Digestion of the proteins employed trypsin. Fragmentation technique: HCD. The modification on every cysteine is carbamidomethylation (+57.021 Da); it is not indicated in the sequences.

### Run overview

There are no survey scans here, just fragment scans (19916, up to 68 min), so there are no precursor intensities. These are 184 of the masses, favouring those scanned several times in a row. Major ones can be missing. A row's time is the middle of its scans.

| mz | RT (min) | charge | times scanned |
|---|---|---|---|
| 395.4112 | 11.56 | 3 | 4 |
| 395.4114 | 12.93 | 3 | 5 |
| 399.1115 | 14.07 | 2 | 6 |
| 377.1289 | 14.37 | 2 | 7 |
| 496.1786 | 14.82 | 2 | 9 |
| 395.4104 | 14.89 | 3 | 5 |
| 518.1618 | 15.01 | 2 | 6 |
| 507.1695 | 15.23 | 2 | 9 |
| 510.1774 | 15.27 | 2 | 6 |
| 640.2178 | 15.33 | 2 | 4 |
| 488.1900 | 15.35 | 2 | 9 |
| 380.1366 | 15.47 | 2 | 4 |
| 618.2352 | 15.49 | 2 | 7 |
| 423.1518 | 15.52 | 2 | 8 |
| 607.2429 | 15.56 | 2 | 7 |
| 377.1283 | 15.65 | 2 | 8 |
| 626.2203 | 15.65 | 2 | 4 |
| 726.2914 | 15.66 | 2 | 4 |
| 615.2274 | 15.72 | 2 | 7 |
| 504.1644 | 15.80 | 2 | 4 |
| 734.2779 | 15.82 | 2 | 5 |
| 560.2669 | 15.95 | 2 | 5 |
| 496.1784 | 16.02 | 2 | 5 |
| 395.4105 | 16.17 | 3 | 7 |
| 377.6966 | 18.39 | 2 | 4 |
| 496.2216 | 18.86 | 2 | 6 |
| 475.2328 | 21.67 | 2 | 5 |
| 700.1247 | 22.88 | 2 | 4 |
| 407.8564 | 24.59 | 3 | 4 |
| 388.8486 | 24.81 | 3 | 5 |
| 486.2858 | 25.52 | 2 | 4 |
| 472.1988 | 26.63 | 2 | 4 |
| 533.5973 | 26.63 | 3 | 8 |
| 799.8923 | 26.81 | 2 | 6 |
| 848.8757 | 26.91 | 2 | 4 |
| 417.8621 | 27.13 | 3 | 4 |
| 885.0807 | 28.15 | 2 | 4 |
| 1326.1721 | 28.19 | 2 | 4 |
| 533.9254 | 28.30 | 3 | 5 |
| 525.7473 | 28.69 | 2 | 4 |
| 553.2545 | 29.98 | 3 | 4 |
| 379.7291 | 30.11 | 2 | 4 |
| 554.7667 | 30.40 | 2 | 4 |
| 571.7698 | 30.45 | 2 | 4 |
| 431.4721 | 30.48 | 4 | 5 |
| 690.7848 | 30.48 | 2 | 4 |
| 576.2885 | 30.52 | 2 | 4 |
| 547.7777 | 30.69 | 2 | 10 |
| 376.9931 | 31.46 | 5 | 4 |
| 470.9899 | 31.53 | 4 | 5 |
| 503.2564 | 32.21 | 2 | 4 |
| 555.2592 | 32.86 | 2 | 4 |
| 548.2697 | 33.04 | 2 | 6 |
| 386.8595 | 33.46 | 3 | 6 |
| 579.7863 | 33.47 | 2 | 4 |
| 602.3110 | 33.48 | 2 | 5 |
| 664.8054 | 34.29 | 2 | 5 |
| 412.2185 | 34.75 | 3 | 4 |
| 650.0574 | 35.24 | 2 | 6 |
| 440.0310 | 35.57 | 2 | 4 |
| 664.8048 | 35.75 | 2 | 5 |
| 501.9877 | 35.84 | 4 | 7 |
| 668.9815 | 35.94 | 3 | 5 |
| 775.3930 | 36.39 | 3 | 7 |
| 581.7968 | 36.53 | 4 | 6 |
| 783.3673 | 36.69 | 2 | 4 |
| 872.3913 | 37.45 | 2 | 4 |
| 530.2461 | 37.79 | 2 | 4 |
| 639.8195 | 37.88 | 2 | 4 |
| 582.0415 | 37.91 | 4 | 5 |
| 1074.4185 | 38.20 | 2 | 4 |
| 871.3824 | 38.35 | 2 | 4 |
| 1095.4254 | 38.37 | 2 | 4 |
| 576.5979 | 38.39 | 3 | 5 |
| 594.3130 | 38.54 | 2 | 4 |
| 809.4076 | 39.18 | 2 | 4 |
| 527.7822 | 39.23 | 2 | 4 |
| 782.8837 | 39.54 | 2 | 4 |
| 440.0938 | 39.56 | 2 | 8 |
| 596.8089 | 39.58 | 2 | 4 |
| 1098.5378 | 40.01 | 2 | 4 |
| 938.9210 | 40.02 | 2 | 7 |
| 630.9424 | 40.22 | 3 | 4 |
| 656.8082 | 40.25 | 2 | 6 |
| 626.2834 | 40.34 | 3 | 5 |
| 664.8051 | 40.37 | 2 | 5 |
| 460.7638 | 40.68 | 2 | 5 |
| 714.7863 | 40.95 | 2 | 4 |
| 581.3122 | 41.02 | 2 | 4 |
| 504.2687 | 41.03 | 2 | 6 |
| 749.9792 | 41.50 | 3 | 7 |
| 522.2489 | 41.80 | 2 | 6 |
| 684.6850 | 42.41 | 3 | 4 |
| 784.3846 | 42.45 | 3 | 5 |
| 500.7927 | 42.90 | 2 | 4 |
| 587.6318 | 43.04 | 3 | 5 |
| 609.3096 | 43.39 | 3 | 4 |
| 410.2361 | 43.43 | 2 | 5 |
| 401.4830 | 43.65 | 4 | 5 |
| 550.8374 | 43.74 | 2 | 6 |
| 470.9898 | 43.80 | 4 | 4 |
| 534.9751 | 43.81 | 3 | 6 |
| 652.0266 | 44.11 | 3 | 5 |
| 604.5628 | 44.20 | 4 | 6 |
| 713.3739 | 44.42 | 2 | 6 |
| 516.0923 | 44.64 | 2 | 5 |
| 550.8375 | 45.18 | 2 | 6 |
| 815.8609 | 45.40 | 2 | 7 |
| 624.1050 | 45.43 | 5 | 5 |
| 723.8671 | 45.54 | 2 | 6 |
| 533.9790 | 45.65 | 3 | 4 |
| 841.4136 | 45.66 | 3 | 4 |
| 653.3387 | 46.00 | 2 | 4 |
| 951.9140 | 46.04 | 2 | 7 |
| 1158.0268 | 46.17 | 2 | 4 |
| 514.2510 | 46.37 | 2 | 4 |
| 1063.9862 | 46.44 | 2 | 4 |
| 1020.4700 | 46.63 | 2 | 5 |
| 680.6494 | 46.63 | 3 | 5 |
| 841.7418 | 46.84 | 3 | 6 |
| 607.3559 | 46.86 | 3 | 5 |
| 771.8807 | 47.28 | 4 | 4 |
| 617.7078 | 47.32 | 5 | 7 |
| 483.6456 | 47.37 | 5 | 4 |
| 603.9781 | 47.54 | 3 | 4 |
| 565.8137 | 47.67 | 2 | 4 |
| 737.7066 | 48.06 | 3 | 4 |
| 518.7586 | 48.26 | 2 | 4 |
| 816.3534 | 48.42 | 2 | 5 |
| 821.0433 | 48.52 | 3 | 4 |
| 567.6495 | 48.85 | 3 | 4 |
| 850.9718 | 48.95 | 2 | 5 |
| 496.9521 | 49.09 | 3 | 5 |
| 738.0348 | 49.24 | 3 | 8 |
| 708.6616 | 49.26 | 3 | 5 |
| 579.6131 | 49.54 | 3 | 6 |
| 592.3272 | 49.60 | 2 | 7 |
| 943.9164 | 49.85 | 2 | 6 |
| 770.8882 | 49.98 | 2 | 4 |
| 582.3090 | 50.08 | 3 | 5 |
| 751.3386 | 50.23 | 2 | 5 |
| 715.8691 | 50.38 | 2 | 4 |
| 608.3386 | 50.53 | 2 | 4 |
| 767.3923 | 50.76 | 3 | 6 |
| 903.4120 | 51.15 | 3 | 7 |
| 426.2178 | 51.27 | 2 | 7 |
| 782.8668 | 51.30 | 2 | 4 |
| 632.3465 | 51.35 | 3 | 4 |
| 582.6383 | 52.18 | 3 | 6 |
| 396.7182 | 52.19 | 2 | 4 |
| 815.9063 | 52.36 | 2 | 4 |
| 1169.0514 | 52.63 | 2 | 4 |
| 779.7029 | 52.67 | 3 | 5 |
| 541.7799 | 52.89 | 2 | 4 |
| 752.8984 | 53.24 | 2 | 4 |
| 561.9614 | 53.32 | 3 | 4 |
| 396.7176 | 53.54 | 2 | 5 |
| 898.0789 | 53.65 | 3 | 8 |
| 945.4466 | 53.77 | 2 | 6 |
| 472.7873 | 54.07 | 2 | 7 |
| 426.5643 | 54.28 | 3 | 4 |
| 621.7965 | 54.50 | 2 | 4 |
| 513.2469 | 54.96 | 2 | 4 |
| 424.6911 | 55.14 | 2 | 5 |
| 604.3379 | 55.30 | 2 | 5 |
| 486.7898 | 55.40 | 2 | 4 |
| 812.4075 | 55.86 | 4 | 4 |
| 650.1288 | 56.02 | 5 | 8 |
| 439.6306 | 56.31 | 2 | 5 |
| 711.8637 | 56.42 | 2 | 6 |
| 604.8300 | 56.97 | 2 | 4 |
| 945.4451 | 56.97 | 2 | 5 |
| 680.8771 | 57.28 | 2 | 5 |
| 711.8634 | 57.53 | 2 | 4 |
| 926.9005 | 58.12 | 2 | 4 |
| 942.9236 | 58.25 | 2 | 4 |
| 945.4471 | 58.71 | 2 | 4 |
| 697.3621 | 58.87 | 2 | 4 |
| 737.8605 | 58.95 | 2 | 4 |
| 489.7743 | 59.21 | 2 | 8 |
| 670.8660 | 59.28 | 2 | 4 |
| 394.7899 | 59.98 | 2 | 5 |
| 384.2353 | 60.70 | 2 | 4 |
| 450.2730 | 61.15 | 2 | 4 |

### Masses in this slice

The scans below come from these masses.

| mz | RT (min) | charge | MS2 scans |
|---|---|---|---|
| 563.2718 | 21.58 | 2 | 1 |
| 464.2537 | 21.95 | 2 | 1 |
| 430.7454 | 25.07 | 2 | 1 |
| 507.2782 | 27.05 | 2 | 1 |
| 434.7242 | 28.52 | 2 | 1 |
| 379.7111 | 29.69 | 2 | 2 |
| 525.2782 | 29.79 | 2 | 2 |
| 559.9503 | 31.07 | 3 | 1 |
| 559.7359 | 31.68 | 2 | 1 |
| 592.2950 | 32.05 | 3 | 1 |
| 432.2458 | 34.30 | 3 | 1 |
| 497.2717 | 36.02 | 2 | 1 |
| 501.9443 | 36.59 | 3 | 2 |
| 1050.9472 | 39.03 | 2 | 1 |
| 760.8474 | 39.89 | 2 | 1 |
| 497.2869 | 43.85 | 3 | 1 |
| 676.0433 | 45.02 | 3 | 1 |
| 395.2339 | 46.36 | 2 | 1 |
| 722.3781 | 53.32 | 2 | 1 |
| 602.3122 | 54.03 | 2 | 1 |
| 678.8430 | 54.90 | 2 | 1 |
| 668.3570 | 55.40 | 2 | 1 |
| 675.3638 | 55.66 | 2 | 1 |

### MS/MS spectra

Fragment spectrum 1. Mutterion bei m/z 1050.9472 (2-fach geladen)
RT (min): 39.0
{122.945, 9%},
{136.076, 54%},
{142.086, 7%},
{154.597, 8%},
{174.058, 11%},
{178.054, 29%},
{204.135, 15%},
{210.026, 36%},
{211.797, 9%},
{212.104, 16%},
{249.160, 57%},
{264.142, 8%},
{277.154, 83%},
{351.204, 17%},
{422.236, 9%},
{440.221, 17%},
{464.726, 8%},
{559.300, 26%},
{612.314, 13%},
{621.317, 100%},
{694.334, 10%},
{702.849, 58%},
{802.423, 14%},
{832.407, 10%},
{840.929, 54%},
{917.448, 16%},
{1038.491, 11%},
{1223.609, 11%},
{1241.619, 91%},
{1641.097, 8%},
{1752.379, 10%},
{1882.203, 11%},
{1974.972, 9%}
Assignment: none found

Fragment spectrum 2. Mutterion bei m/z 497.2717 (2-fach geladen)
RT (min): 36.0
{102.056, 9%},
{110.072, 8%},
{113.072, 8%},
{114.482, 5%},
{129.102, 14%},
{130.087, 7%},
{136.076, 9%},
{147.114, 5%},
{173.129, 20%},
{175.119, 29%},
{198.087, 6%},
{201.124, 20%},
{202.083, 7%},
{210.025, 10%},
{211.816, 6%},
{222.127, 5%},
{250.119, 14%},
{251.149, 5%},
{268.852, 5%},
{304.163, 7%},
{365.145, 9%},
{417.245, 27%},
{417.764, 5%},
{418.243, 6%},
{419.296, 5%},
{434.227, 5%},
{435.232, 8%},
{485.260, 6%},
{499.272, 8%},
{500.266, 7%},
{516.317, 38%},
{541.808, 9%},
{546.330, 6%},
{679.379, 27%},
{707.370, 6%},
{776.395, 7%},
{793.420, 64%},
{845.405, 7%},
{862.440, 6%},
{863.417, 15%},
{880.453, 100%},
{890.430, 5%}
Assignment: ISNYVIER
ID confidence: very strong
Other contenders: n/a
Ion assignments: 102.056 (Imm-E) | 136.076 (Imm-Y) | 173.129 (a2+) | 175.119 (y1+) | 201.124 (b2+) | 202.083 (internal SN) | 304.163 (y2+) | 365.145 (internal SNY) | 417.245 (y3+) | 516.317 (y4+) | 679.379 (y5+) | 776.395 (y6-NH3+) | 793.420 (y6+) | 862.440 (y7-H2O+) | 880.453 (y7+)

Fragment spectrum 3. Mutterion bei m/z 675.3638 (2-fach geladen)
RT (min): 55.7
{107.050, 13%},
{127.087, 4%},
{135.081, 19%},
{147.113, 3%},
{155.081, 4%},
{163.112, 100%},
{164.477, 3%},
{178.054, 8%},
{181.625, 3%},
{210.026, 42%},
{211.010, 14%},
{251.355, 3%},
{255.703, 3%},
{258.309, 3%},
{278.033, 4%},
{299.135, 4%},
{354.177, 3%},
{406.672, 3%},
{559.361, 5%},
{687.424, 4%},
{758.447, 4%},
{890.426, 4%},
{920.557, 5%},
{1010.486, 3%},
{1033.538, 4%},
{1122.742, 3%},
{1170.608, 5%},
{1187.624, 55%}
Assignment: unidentified

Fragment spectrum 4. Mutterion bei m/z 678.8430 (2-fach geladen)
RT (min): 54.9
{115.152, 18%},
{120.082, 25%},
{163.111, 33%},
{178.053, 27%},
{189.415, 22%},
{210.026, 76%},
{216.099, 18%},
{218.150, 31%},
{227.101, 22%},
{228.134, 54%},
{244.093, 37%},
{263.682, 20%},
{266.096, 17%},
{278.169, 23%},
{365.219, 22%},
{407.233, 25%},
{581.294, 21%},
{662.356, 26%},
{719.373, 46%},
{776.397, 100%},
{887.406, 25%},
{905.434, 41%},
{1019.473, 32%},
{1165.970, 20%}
Assignment: (pyro)-QILNEGGPEAFAK
ID confidence: very strong
Other contenders: n/a
Ion assignments: 120.082 (Imm-F) | 216.099 (internal NE-CO) | 218.150 (y2+) | 227.101 (internal PE) | 228.134 (internal LN) | 244.093 (internal NE) | 365.219 (y3+) | 581.294 (b5+) | 662.356 (y6+) | 719.373 (y7+) | 776.397 (y8+) | 905.434 (y9+) | 1019.473 (y10+)

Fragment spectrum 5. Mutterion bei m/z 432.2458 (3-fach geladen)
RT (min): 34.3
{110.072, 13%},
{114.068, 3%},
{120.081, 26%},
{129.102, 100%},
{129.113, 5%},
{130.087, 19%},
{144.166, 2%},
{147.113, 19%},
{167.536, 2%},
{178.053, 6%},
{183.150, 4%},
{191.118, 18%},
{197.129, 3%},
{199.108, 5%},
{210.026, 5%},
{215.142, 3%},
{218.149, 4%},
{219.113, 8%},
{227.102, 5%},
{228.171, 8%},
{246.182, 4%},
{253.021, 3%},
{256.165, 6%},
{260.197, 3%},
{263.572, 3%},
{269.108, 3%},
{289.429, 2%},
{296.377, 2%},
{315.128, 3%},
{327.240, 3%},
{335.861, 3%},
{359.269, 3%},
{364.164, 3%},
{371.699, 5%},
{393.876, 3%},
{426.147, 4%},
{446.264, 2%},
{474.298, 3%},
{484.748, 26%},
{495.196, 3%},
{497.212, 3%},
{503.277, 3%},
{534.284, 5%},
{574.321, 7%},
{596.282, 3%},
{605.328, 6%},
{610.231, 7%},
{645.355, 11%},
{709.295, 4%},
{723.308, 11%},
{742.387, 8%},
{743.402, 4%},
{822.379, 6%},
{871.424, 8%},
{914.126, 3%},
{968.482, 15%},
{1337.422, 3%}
Assignment: VKVPEHMDLVK
ID confidence: very strong
Other contenders: n/a
Ion assignments: 110.072 (Imm-H) | 129.102 (y1-H2O+) | 130.087 (y1-NH3+) | 147.113 (y1+) | 228.171 (b2+) | 246.182 (y2+) | 327.240 (b3+) | 359.269 (y3+) | 364.164 (internal PEH) | 371.699 (y6++) | 474.298 (y4+) | 484.748 (y8++) | 534.284 (y9++) | 605.328 (y5+) | 610.231 (internal PEHMD) | 742.387 (y6+) | 871.424 (y7+) | 968.482 (y8+)

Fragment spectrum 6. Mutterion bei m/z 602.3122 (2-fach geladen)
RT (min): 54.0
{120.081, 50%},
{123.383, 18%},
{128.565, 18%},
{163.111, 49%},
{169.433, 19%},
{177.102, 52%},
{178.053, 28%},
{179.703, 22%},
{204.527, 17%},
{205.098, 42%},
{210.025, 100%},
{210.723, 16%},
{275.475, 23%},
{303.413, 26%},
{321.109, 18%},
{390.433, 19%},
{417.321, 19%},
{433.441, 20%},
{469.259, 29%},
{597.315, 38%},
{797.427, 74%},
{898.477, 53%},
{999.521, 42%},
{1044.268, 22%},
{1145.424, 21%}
Assignment: GFTTSLQFFR
ID confidence: very strong
Other contenders: n/a
Ion assignments: 120.081 (Imm-F) | 177.102 (a2+) | 205.098 (b2+) | 469.259 (y3+) | 597.315 (y4+) | 797.427 (y6+) | 898.477 (y7+) | 999.521 (y8+)

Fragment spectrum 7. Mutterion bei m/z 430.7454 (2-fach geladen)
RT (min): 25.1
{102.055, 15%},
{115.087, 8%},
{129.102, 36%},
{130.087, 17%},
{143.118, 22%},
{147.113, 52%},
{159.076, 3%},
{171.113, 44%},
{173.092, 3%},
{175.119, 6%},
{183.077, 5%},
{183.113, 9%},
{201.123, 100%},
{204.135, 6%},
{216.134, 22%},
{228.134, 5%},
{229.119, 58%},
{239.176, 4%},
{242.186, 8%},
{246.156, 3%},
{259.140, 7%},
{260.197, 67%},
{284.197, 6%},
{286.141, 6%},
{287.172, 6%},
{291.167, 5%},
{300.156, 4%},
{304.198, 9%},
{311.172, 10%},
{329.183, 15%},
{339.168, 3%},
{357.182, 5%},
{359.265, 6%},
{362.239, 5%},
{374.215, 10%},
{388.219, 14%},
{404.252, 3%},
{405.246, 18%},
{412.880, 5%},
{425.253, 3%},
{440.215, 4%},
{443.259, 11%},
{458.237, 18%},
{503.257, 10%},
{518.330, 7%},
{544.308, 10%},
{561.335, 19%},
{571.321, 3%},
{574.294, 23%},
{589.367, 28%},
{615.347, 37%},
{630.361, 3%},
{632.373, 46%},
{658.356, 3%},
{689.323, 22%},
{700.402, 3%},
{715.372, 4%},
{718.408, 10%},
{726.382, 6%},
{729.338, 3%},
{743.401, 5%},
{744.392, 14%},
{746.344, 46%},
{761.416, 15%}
Assignment: VEAGVTR(cit)K
ID confidence: strong
Other contenders: n/a
Ion assignments: 102.055 (Imm-E) | 129.102 (y1-H2O+) | 130.087 (y1-NH3+) | 147.113 (y1+) | 201.123 (a2+) | 228.134 (internal AGV) | 229.119 (b2+) | 259.140 (internal TR(cit)) | 287.172 (y2-NH3+) | 300.156 (b3+) | 304.198 (y2+) | 329.183 (a4+) | 339.168 (b4-H2O+) | 357.182 (b4+) | 388.219 (y3-NH3+) | 405.246 (y3+) | 544.308 (y5-NH3+) | 561.335 (y5+) | 615.347 (y6-NH3+) | 632.373 (y6+) | 743.401 (y7-H2O+) | 744.392 (y7-NH3+) | 761.416 (y7+)

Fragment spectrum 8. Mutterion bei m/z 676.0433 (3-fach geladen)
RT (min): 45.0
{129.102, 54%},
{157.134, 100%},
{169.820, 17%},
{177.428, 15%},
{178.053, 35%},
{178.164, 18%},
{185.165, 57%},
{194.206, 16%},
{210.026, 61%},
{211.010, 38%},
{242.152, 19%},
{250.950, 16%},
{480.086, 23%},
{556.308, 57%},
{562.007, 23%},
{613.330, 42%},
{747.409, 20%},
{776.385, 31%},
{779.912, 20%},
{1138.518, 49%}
Assignment: AIGVKPPRGILM(ox)YGPPGTGK picked at isotope +1
ID confidence: weak
Other contenders: n/a
Ion assignments: 129.102 (y1-H2O+) | 157.134 (a2+) | 242.152 (b3+) | 556.308 (y6+) | 613.330 (y7+) | 776.385 (y8+)

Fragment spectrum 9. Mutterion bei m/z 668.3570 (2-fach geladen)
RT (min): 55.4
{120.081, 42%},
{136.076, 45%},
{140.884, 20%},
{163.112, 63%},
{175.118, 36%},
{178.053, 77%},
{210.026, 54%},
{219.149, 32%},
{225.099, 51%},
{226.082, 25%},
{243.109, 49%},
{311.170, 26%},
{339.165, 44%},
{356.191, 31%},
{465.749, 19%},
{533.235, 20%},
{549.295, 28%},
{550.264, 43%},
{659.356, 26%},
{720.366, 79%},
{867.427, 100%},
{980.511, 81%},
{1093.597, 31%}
Assignment: QNILFGLPYDR
ID confidence: very strong
Other contenders: n/a
Ion assignments: 120.081 (Imm-F) | 136.076 (Imm-Y) | 175.118 (y1+) | 225.099 (b2-H2O+) | 226.082 (b2-NH3+) | 243.109 (b2+) | 339.165 (b3-NH3+) | 356.191 (b3+) | 533.235 (y4-NH3+) | 550.264 (y4+) | 659.356 (precursor-H2O++) | 720.366 (y6+) | 867.427 (y7+) | 980.511 (y8+) | 1093.597 (y9+)

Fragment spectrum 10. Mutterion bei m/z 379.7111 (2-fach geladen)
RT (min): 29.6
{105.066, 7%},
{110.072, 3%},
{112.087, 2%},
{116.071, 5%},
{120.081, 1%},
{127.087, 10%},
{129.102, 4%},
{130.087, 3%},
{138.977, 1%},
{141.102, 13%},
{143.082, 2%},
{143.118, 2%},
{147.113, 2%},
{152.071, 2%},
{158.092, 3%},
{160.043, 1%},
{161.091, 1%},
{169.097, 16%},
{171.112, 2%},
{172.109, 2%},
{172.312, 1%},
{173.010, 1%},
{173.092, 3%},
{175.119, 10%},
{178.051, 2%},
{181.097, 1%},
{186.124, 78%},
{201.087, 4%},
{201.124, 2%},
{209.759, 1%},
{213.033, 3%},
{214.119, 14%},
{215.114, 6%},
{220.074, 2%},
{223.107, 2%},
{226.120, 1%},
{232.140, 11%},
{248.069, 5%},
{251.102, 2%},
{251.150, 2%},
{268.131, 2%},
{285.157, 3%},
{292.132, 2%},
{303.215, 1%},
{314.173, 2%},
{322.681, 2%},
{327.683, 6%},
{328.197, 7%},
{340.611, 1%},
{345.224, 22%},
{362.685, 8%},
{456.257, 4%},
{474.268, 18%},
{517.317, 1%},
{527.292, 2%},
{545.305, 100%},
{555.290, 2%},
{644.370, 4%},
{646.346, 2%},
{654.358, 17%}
Assignment: NVAEIGR
ID confidence: very strong
Other contenders: n/a
Ion assignments: 112.087 (Imm-R-NH3) | 143.118 (internal VA-CO) | 158.092 (y1-NH3+) | 171.112 (internal VA) | 173.092 (internal AE-CO) | 175.119 (y1+) | 186.124 (a2+) | 201.087 (internal AE) | 214.119 (b2+) | 215.114 (y2-NH3+) | 232.140 (y2+) | 268.131 (b3-NH3+) | 285.157 (b3+) | 314.173 (y6-NH3++) | 328.197 (y3-NH3+) | 345.224 (y3+) | 456.257 (y4-H2O+) | 474.268 (y4+) | 545.305 (y5+) | 644.370 (y6+)

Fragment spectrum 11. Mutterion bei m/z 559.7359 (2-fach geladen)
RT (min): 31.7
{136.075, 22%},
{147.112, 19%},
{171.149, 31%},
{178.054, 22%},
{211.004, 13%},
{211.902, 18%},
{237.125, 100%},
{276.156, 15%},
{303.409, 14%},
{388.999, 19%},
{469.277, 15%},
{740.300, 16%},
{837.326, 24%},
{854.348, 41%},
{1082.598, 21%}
Assignment: TYNSDDFEK
ID confidence: very strong
Other contenders: n/a
Ion assignments: 136.075 (Imm-Y) | 147.112 (y1+) | 237.125 (a2+) | 276.156 (y2+) | 740.300 (y6+) | 837.326 (y7-NH3+) | 854.348 (y7+)

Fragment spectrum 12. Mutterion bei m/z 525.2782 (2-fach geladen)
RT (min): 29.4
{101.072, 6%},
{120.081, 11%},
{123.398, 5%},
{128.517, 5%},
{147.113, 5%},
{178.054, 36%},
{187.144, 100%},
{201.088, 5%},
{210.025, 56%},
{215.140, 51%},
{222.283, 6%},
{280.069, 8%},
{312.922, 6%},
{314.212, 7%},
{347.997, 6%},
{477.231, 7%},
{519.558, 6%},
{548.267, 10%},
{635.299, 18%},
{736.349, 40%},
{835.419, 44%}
Assignment: TLVTSAENSK
ID confidence: very strong
Other contenders: n/a
Ion assignments: 147.113 (y1+) | 187.144 (a2+) | 201.088 (internal AE) | 215.140 (b2+) | 314.212 (b3+) | 477.231 (y4+) | 548.267 (y5+) | 635.299 (y6+) | 736.349 (y7+) | 835.419 (y8+)

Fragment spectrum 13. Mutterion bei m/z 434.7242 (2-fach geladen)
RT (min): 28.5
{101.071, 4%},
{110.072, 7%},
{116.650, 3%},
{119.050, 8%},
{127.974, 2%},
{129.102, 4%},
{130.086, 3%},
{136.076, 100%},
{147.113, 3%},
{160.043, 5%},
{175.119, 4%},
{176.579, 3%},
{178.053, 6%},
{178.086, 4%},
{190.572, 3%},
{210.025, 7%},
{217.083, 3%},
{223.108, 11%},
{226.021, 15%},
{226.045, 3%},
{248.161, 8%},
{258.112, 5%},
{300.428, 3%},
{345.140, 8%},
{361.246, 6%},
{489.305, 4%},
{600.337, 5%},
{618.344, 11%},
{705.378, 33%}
Assignment: YSEQLTK
ID confidence: very strong
Other contenders: n/a
Ion assignments: 101.071 (Imm-Q) | 129.102 (y1-H2O+) | 130.086 (y1-NH3+) | 136.076 (Imm-Y) | 147.113 (y1+) | 217.083 (internal SE) | 223.108 (a2+) | 248.161 (y2+) | 345.140 (internal SEQ) | 361.246 (y3+) | 489.305 (y4+) | 600.337 (y5-H2O+) | 618.344 (y5+) | 705.378 (y6+)

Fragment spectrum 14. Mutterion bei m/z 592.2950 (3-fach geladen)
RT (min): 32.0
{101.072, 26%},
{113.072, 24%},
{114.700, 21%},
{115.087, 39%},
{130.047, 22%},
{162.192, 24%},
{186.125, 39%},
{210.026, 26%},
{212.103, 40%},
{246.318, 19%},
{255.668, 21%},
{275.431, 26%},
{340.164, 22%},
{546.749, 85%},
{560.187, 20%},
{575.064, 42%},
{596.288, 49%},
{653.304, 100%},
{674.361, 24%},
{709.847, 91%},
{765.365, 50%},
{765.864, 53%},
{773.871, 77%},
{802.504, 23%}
Assignment: ARQ(deam)LNVSTDDDEVRR
ID confidence: weak
Other contenders: ARQLNVSTDDDEVRR picked at isotope +1 [very weak]
Ion assignments (best match): 340.164 (b3-NH3+) | 546.749 (y9++) | 596.288 (y10++) | 653.304 (y11++) | 674.361 (y5+) | 709.847 (y12++) | 765.365 (y13-H2O++) | 765.864 (y13-NH3++)

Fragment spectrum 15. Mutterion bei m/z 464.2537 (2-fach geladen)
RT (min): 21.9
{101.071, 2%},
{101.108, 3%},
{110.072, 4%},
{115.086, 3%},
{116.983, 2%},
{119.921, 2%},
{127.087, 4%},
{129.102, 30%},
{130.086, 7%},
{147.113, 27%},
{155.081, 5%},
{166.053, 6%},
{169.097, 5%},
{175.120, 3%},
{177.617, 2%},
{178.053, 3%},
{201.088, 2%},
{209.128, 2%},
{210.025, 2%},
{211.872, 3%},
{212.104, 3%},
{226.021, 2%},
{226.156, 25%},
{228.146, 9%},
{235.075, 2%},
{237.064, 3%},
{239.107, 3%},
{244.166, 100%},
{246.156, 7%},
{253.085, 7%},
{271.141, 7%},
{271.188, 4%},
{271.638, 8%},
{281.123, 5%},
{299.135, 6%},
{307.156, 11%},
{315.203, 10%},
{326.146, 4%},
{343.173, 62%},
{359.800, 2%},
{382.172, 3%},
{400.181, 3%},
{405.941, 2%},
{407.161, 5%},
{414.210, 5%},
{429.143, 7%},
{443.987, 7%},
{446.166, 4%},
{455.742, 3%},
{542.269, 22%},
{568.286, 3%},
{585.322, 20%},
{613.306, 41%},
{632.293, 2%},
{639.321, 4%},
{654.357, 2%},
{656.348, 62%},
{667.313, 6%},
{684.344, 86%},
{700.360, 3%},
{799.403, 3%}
Assignment: RAN(deam)AQAAPK
ID confidence: very strong
Other contenders: n/a
Ion assignments: 101.071 (Imm-Q) | 101.108 (Imm-K) | 129.102 (y1-H2O+) | 130.086 (y1-NH3+) | 147.113 (y1+) | 169.097 (internal AP) | 226.156 (y2-H2O+) | 228.146 (b2+) | 244.166 (y2+) | 271.141 (internal AQA) | 271.638 (b5++) | 307.156 (b6++) | 315.203 (y3+) | 326.146 (b3-NH3+) | 343.173 (b3+) | 414.210 (b4+) | 455.742 (precursor-NH3++) | 542.269 (b5+) | 613.306 (b6+) | 656.348 (a7+) | 667.313 (b7-NH3+) | 684.344 (b7+) | 700.360 (y7+)

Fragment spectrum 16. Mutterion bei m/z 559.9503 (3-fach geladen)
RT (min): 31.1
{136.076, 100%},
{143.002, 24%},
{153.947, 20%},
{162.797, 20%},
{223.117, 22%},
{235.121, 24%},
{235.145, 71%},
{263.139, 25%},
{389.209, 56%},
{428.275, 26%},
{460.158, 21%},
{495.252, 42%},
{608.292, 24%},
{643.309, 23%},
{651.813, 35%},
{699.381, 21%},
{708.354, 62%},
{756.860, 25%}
Assignment: VYLSPEPDHPDRPR
ID confidence: strong
Other contenders: n/a
Ion assignments: 136.076 (Imm-Y) | 235.121 (internal HP) | 235.145 (a2+) | 263.139 (b2+) | 389.209 (y6++) | 428.275 (y3+) | 495.252 (y8++) | 608.292 (y10++) | 643.309 (y11-NH3++) | 651.813 (y11++) | 708.354 (y12++)

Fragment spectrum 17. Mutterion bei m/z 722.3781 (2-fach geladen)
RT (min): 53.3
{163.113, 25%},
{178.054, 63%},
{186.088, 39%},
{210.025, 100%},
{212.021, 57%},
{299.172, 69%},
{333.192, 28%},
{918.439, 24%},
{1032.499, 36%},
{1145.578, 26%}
Assignment: NALINDELVEWK
ID confidence: strong
Other contenders: n/a
Ion assignments: 186.088 (b2+) | 299.172 (b3+) | 333.192 (y2+) | 918.439 (y7+) | 1032.499 (y8+) | 1145.578 (y9+)

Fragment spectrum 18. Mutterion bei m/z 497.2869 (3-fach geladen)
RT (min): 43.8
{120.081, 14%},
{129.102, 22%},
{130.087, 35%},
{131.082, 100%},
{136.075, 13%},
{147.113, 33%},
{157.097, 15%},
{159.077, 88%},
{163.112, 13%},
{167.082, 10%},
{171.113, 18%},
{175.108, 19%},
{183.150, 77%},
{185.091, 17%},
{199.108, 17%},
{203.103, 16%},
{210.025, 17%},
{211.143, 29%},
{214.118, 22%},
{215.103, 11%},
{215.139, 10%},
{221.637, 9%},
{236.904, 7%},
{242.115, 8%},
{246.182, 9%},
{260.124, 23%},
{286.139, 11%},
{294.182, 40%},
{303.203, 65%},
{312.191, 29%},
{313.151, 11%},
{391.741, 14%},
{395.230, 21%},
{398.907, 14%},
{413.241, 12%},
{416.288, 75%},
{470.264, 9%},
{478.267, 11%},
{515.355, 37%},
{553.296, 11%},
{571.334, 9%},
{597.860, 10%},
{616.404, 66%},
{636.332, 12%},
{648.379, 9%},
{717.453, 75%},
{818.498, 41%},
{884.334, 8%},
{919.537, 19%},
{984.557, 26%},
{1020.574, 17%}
Assignment: SATPITTTTTVIGVK
ID confidence: very strong
Other contenders: n/a
Ion assignments: 129.102 (y1-H2O+) | 130.087 (y1-NH3+) | 131.082 (a2+) | 147.113 (y1+) | 157.097 (internal GV) | 159.077 (b2+) | 171.113 (internal IG) | 175.108 (internal TT-CO) | 183.150 (internal PI-CO) | 185.091 (internal TT-H2O) | 199.108 (internal TP) | 203.103 (internal TT) | 211.143 (internal PI) | 215.139 (internal IT) | 242.115 (b3-H2O+) | 246.182 (y2+) | 260.124 (b3+) | 294.182 (internal TPI-H2O) | 303.203 (y3+) | 312.191 (internal TPI) | 413.241 (internal TPIT) | 416.288 (y4+) | 470.264 (b5+) | 515.355 (y5+) | 553.296 (b6-H2O+) | 616.404 (y6+) | 717.453 (y7+) | 818.498 (y8+) | 919.537 (y9+)

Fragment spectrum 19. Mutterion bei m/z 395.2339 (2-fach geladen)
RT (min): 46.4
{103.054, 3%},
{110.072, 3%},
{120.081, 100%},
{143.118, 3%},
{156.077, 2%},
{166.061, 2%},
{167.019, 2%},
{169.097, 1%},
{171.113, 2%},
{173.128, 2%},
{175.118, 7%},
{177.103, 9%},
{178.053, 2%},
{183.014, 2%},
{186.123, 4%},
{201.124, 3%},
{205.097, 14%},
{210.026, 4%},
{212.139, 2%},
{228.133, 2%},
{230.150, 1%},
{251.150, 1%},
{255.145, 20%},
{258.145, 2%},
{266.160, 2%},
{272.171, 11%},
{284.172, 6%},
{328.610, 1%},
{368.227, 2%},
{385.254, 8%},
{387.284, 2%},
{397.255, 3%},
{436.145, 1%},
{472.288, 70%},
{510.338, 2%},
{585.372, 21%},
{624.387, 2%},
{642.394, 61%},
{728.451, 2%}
Assignment: FGISLPR
ID confidence: very strong
Other contenders: n/a
Ion assignments: 120.081 (Imm-F) | 143.118 (internal GI-CO) | 171.113 (internal GI) | 173.128 (internal IS-CO) | 175.118 (y1+) | 177.103 (a2+) | 201.124 (internal IS) | 205.097 (b2+) | 228.133 (y4-NH3++) | 255.145 (y2-NH3+) | 258.145 (internal GIS) | 272.171 (y2+) | 368.227 (y3-NH3+) | 385.254 (y3+) | 472.288 (y4+) | 585.372 (y5+) | 624.387 (y6-H2O+) | 642.394 (y6+)

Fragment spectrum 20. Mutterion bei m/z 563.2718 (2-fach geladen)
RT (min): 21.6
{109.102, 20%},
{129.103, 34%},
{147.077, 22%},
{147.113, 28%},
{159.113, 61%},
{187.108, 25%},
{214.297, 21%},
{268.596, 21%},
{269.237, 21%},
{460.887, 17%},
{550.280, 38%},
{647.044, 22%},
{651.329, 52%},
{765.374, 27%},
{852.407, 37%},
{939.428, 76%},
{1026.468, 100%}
Assignment: VSSSNTSSTQK
ID confidence: very strong
Other contenders: n/a
Ion assignments: 129.103 (y1-H2O+) | 147.113 (y1+) | 159.113 (a2+) | 187.108 (b2+) | 550.280 (y5+) | 651.329 (y6+) | 765.374 (y7+) | 852.407 (y8+) | 939.428 (y9+) | 1026.468 (y10+)

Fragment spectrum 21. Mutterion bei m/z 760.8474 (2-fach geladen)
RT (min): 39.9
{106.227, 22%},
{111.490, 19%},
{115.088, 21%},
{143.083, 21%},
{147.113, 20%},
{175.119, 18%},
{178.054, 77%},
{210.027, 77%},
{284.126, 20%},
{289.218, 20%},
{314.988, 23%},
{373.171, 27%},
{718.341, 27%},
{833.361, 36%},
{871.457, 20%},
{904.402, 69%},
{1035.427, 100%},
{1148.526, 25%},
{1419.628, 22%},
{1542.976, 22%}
Assignment: AAETLMADDEVAER
ID confidence: very strong
Other contenders: n/a
Ion assignments: 115.088 (a2+) | 143.083 (b2+) | 175.119 (y1+) | 373.171 (b4+) | 718.341 (y6+) | 833.361 (y7+) | 904.402 (y8+) | 1035.427 (y9+) | 1148.526 (y10+)

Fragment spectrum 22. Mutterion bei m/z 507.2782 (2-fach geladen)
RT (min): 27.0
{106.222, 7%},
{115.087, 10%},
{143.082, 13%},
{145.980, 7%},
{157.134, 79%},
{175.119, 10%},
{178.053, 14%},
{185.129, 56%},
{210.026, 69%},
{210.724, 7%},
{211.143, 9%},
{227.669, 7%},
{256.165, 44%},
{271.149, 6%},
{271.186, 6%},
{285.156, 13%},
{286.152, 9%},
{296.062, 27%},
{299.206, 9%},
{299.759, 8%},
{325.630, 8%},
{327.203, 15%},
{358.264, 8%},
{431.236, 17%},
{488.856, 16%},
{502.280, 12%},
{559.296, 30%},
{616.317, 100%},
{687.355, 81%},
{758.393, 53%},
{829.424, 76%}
Assignment: AIAAAGGAGAGAR
ID confidence: very strong
Other contenders: n/a
Ion assignments: 115.087 (internal AA-CO) | 143.082 (internal AA) | 157.134 (a2+) | 175.119 (y1+) | 185.129 (b2+) | 256.165 (b3+) | 286.152 (y3-NH3+) | 299.206 (a4+) | 327.203 (b4+) | 431.236 (y5+) | 559.296 (y7+) | 616.317 (y8+) | 687.355 (y9+) | 758.393 (y10+) | 829.424 (y11+)

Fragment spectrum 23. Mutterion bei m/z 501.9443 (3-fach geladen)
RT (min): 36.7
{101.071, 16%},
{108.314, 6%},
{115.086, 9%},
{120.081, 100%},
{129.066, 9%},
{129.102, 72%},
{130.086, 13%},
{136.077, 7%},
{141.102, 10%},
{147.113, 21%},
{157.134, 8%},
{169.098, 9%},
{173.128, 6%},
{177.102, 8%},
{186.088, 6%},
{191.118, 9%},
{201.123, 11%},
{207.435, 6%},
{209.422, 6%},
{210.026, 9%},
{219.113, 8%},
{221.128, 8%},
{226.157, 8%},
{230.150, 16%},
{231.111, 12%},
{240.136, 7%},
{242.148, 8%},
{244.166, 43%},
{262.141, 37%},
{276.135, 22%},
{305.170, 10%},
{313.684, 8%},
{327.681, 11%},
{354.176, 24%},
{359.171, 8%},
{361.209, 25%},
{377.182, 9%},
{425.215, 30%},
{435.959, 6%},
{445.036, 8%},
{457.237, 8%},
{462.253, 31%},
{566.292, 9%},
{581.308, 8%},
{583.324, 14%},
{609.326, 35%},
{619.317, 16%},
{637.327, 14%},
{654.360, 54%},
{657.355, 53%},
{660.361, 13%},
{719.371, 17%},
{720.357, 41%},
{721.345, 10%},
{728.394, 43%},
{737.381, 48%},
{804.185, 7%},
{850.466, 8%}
Assignment: TKPAANAIQFTVDK
ID confidence: very strong
Other contenders: n/a
Ion assignments: 101.071 (Imm-Q) | 120.081 (Imm-F) | 129.102 (y1-H2O+) | 130.086 (y1-NH3+) | 141.102 (internal PA-CO) | 147.113 (y1+) | 169.098 (internal PA) | 173.128 (internal TV-CO) | 186.088 (internal AN) | 201.123 (internal TV) | 226.157 (internal KP) | 230.150 (b2+) | 240.136 (internal PAA) | 242.148 (internal IQ) | 262.141 (y2+) | 276.135 (internal QF) | 305.170 (y5++) | 327.681 (b7++) | 354.176 (internal PAAN) | 359.171 (internal QFT-H2O) | 361.209 (y3+) | 377.182 (internal QFT) | 425.215 (internal PAANA) | 462.253 (y4+) | 566.292 (b6-NH3+) | 583.324 (b6+) | 609.326 (y5+) | 637.327 (b7-NH3+) | 654.360 (b7+) | 719.371 (y6-H2O+) | 720.357 (y6-NH3+) | 737.381 (y6+) | 850.466 (y7+)

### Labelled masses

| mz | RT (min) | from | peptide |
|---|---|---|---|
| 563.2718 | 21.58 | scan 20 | VSSSNTSSTQK |
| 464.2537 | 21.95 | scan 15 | RAN(deam)AQAAPK |
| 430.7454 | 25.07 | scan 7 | VEAGVTR(cit)K |
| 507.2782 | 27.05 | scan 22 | AIAAAGGAGAGAR |
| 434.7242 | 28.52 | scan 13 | YSEQLTK |
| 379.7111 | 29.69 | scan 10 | NVAEIGR |
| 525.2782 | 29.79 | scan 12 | TLVTSAENSK |
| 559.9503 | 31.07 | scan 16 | VYLSPEPDHPDRPR |
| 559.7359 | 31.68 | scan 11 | TYNSDDFEK |
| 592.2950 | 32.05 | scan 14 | ARQ(deam)LNVSTDDDEVRR (only a guess) |
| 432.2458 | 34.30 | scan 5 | VKVPEHMDLVK |
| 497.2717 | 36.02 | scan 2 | ISNYVIER |
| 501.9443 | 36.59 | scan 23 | TKPAANAIQFTVDK |
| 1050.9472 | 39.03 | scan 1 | unlabelled |
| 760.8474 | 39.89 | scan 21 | AAETLMADDEVAER |
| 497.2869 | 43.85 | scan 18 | SATPITTTTTVIGVK |
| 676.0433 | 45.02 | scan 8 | AIGVKPPRGILM(ox)YGPPGTGK picked at isotope +1 (uncertain) |
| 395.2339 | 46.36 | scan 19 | FGISLPR |
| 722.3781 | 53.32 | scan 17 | NALINDELVEWK |
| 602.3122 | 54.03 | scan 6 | GFTTSLQFFR |
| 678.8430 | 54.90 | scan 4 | (pyro)-QILNEGGPEAFAK |
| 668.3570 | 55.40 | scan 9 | QNILFGLPYDR |
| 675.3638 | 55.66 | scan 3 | unlabelled |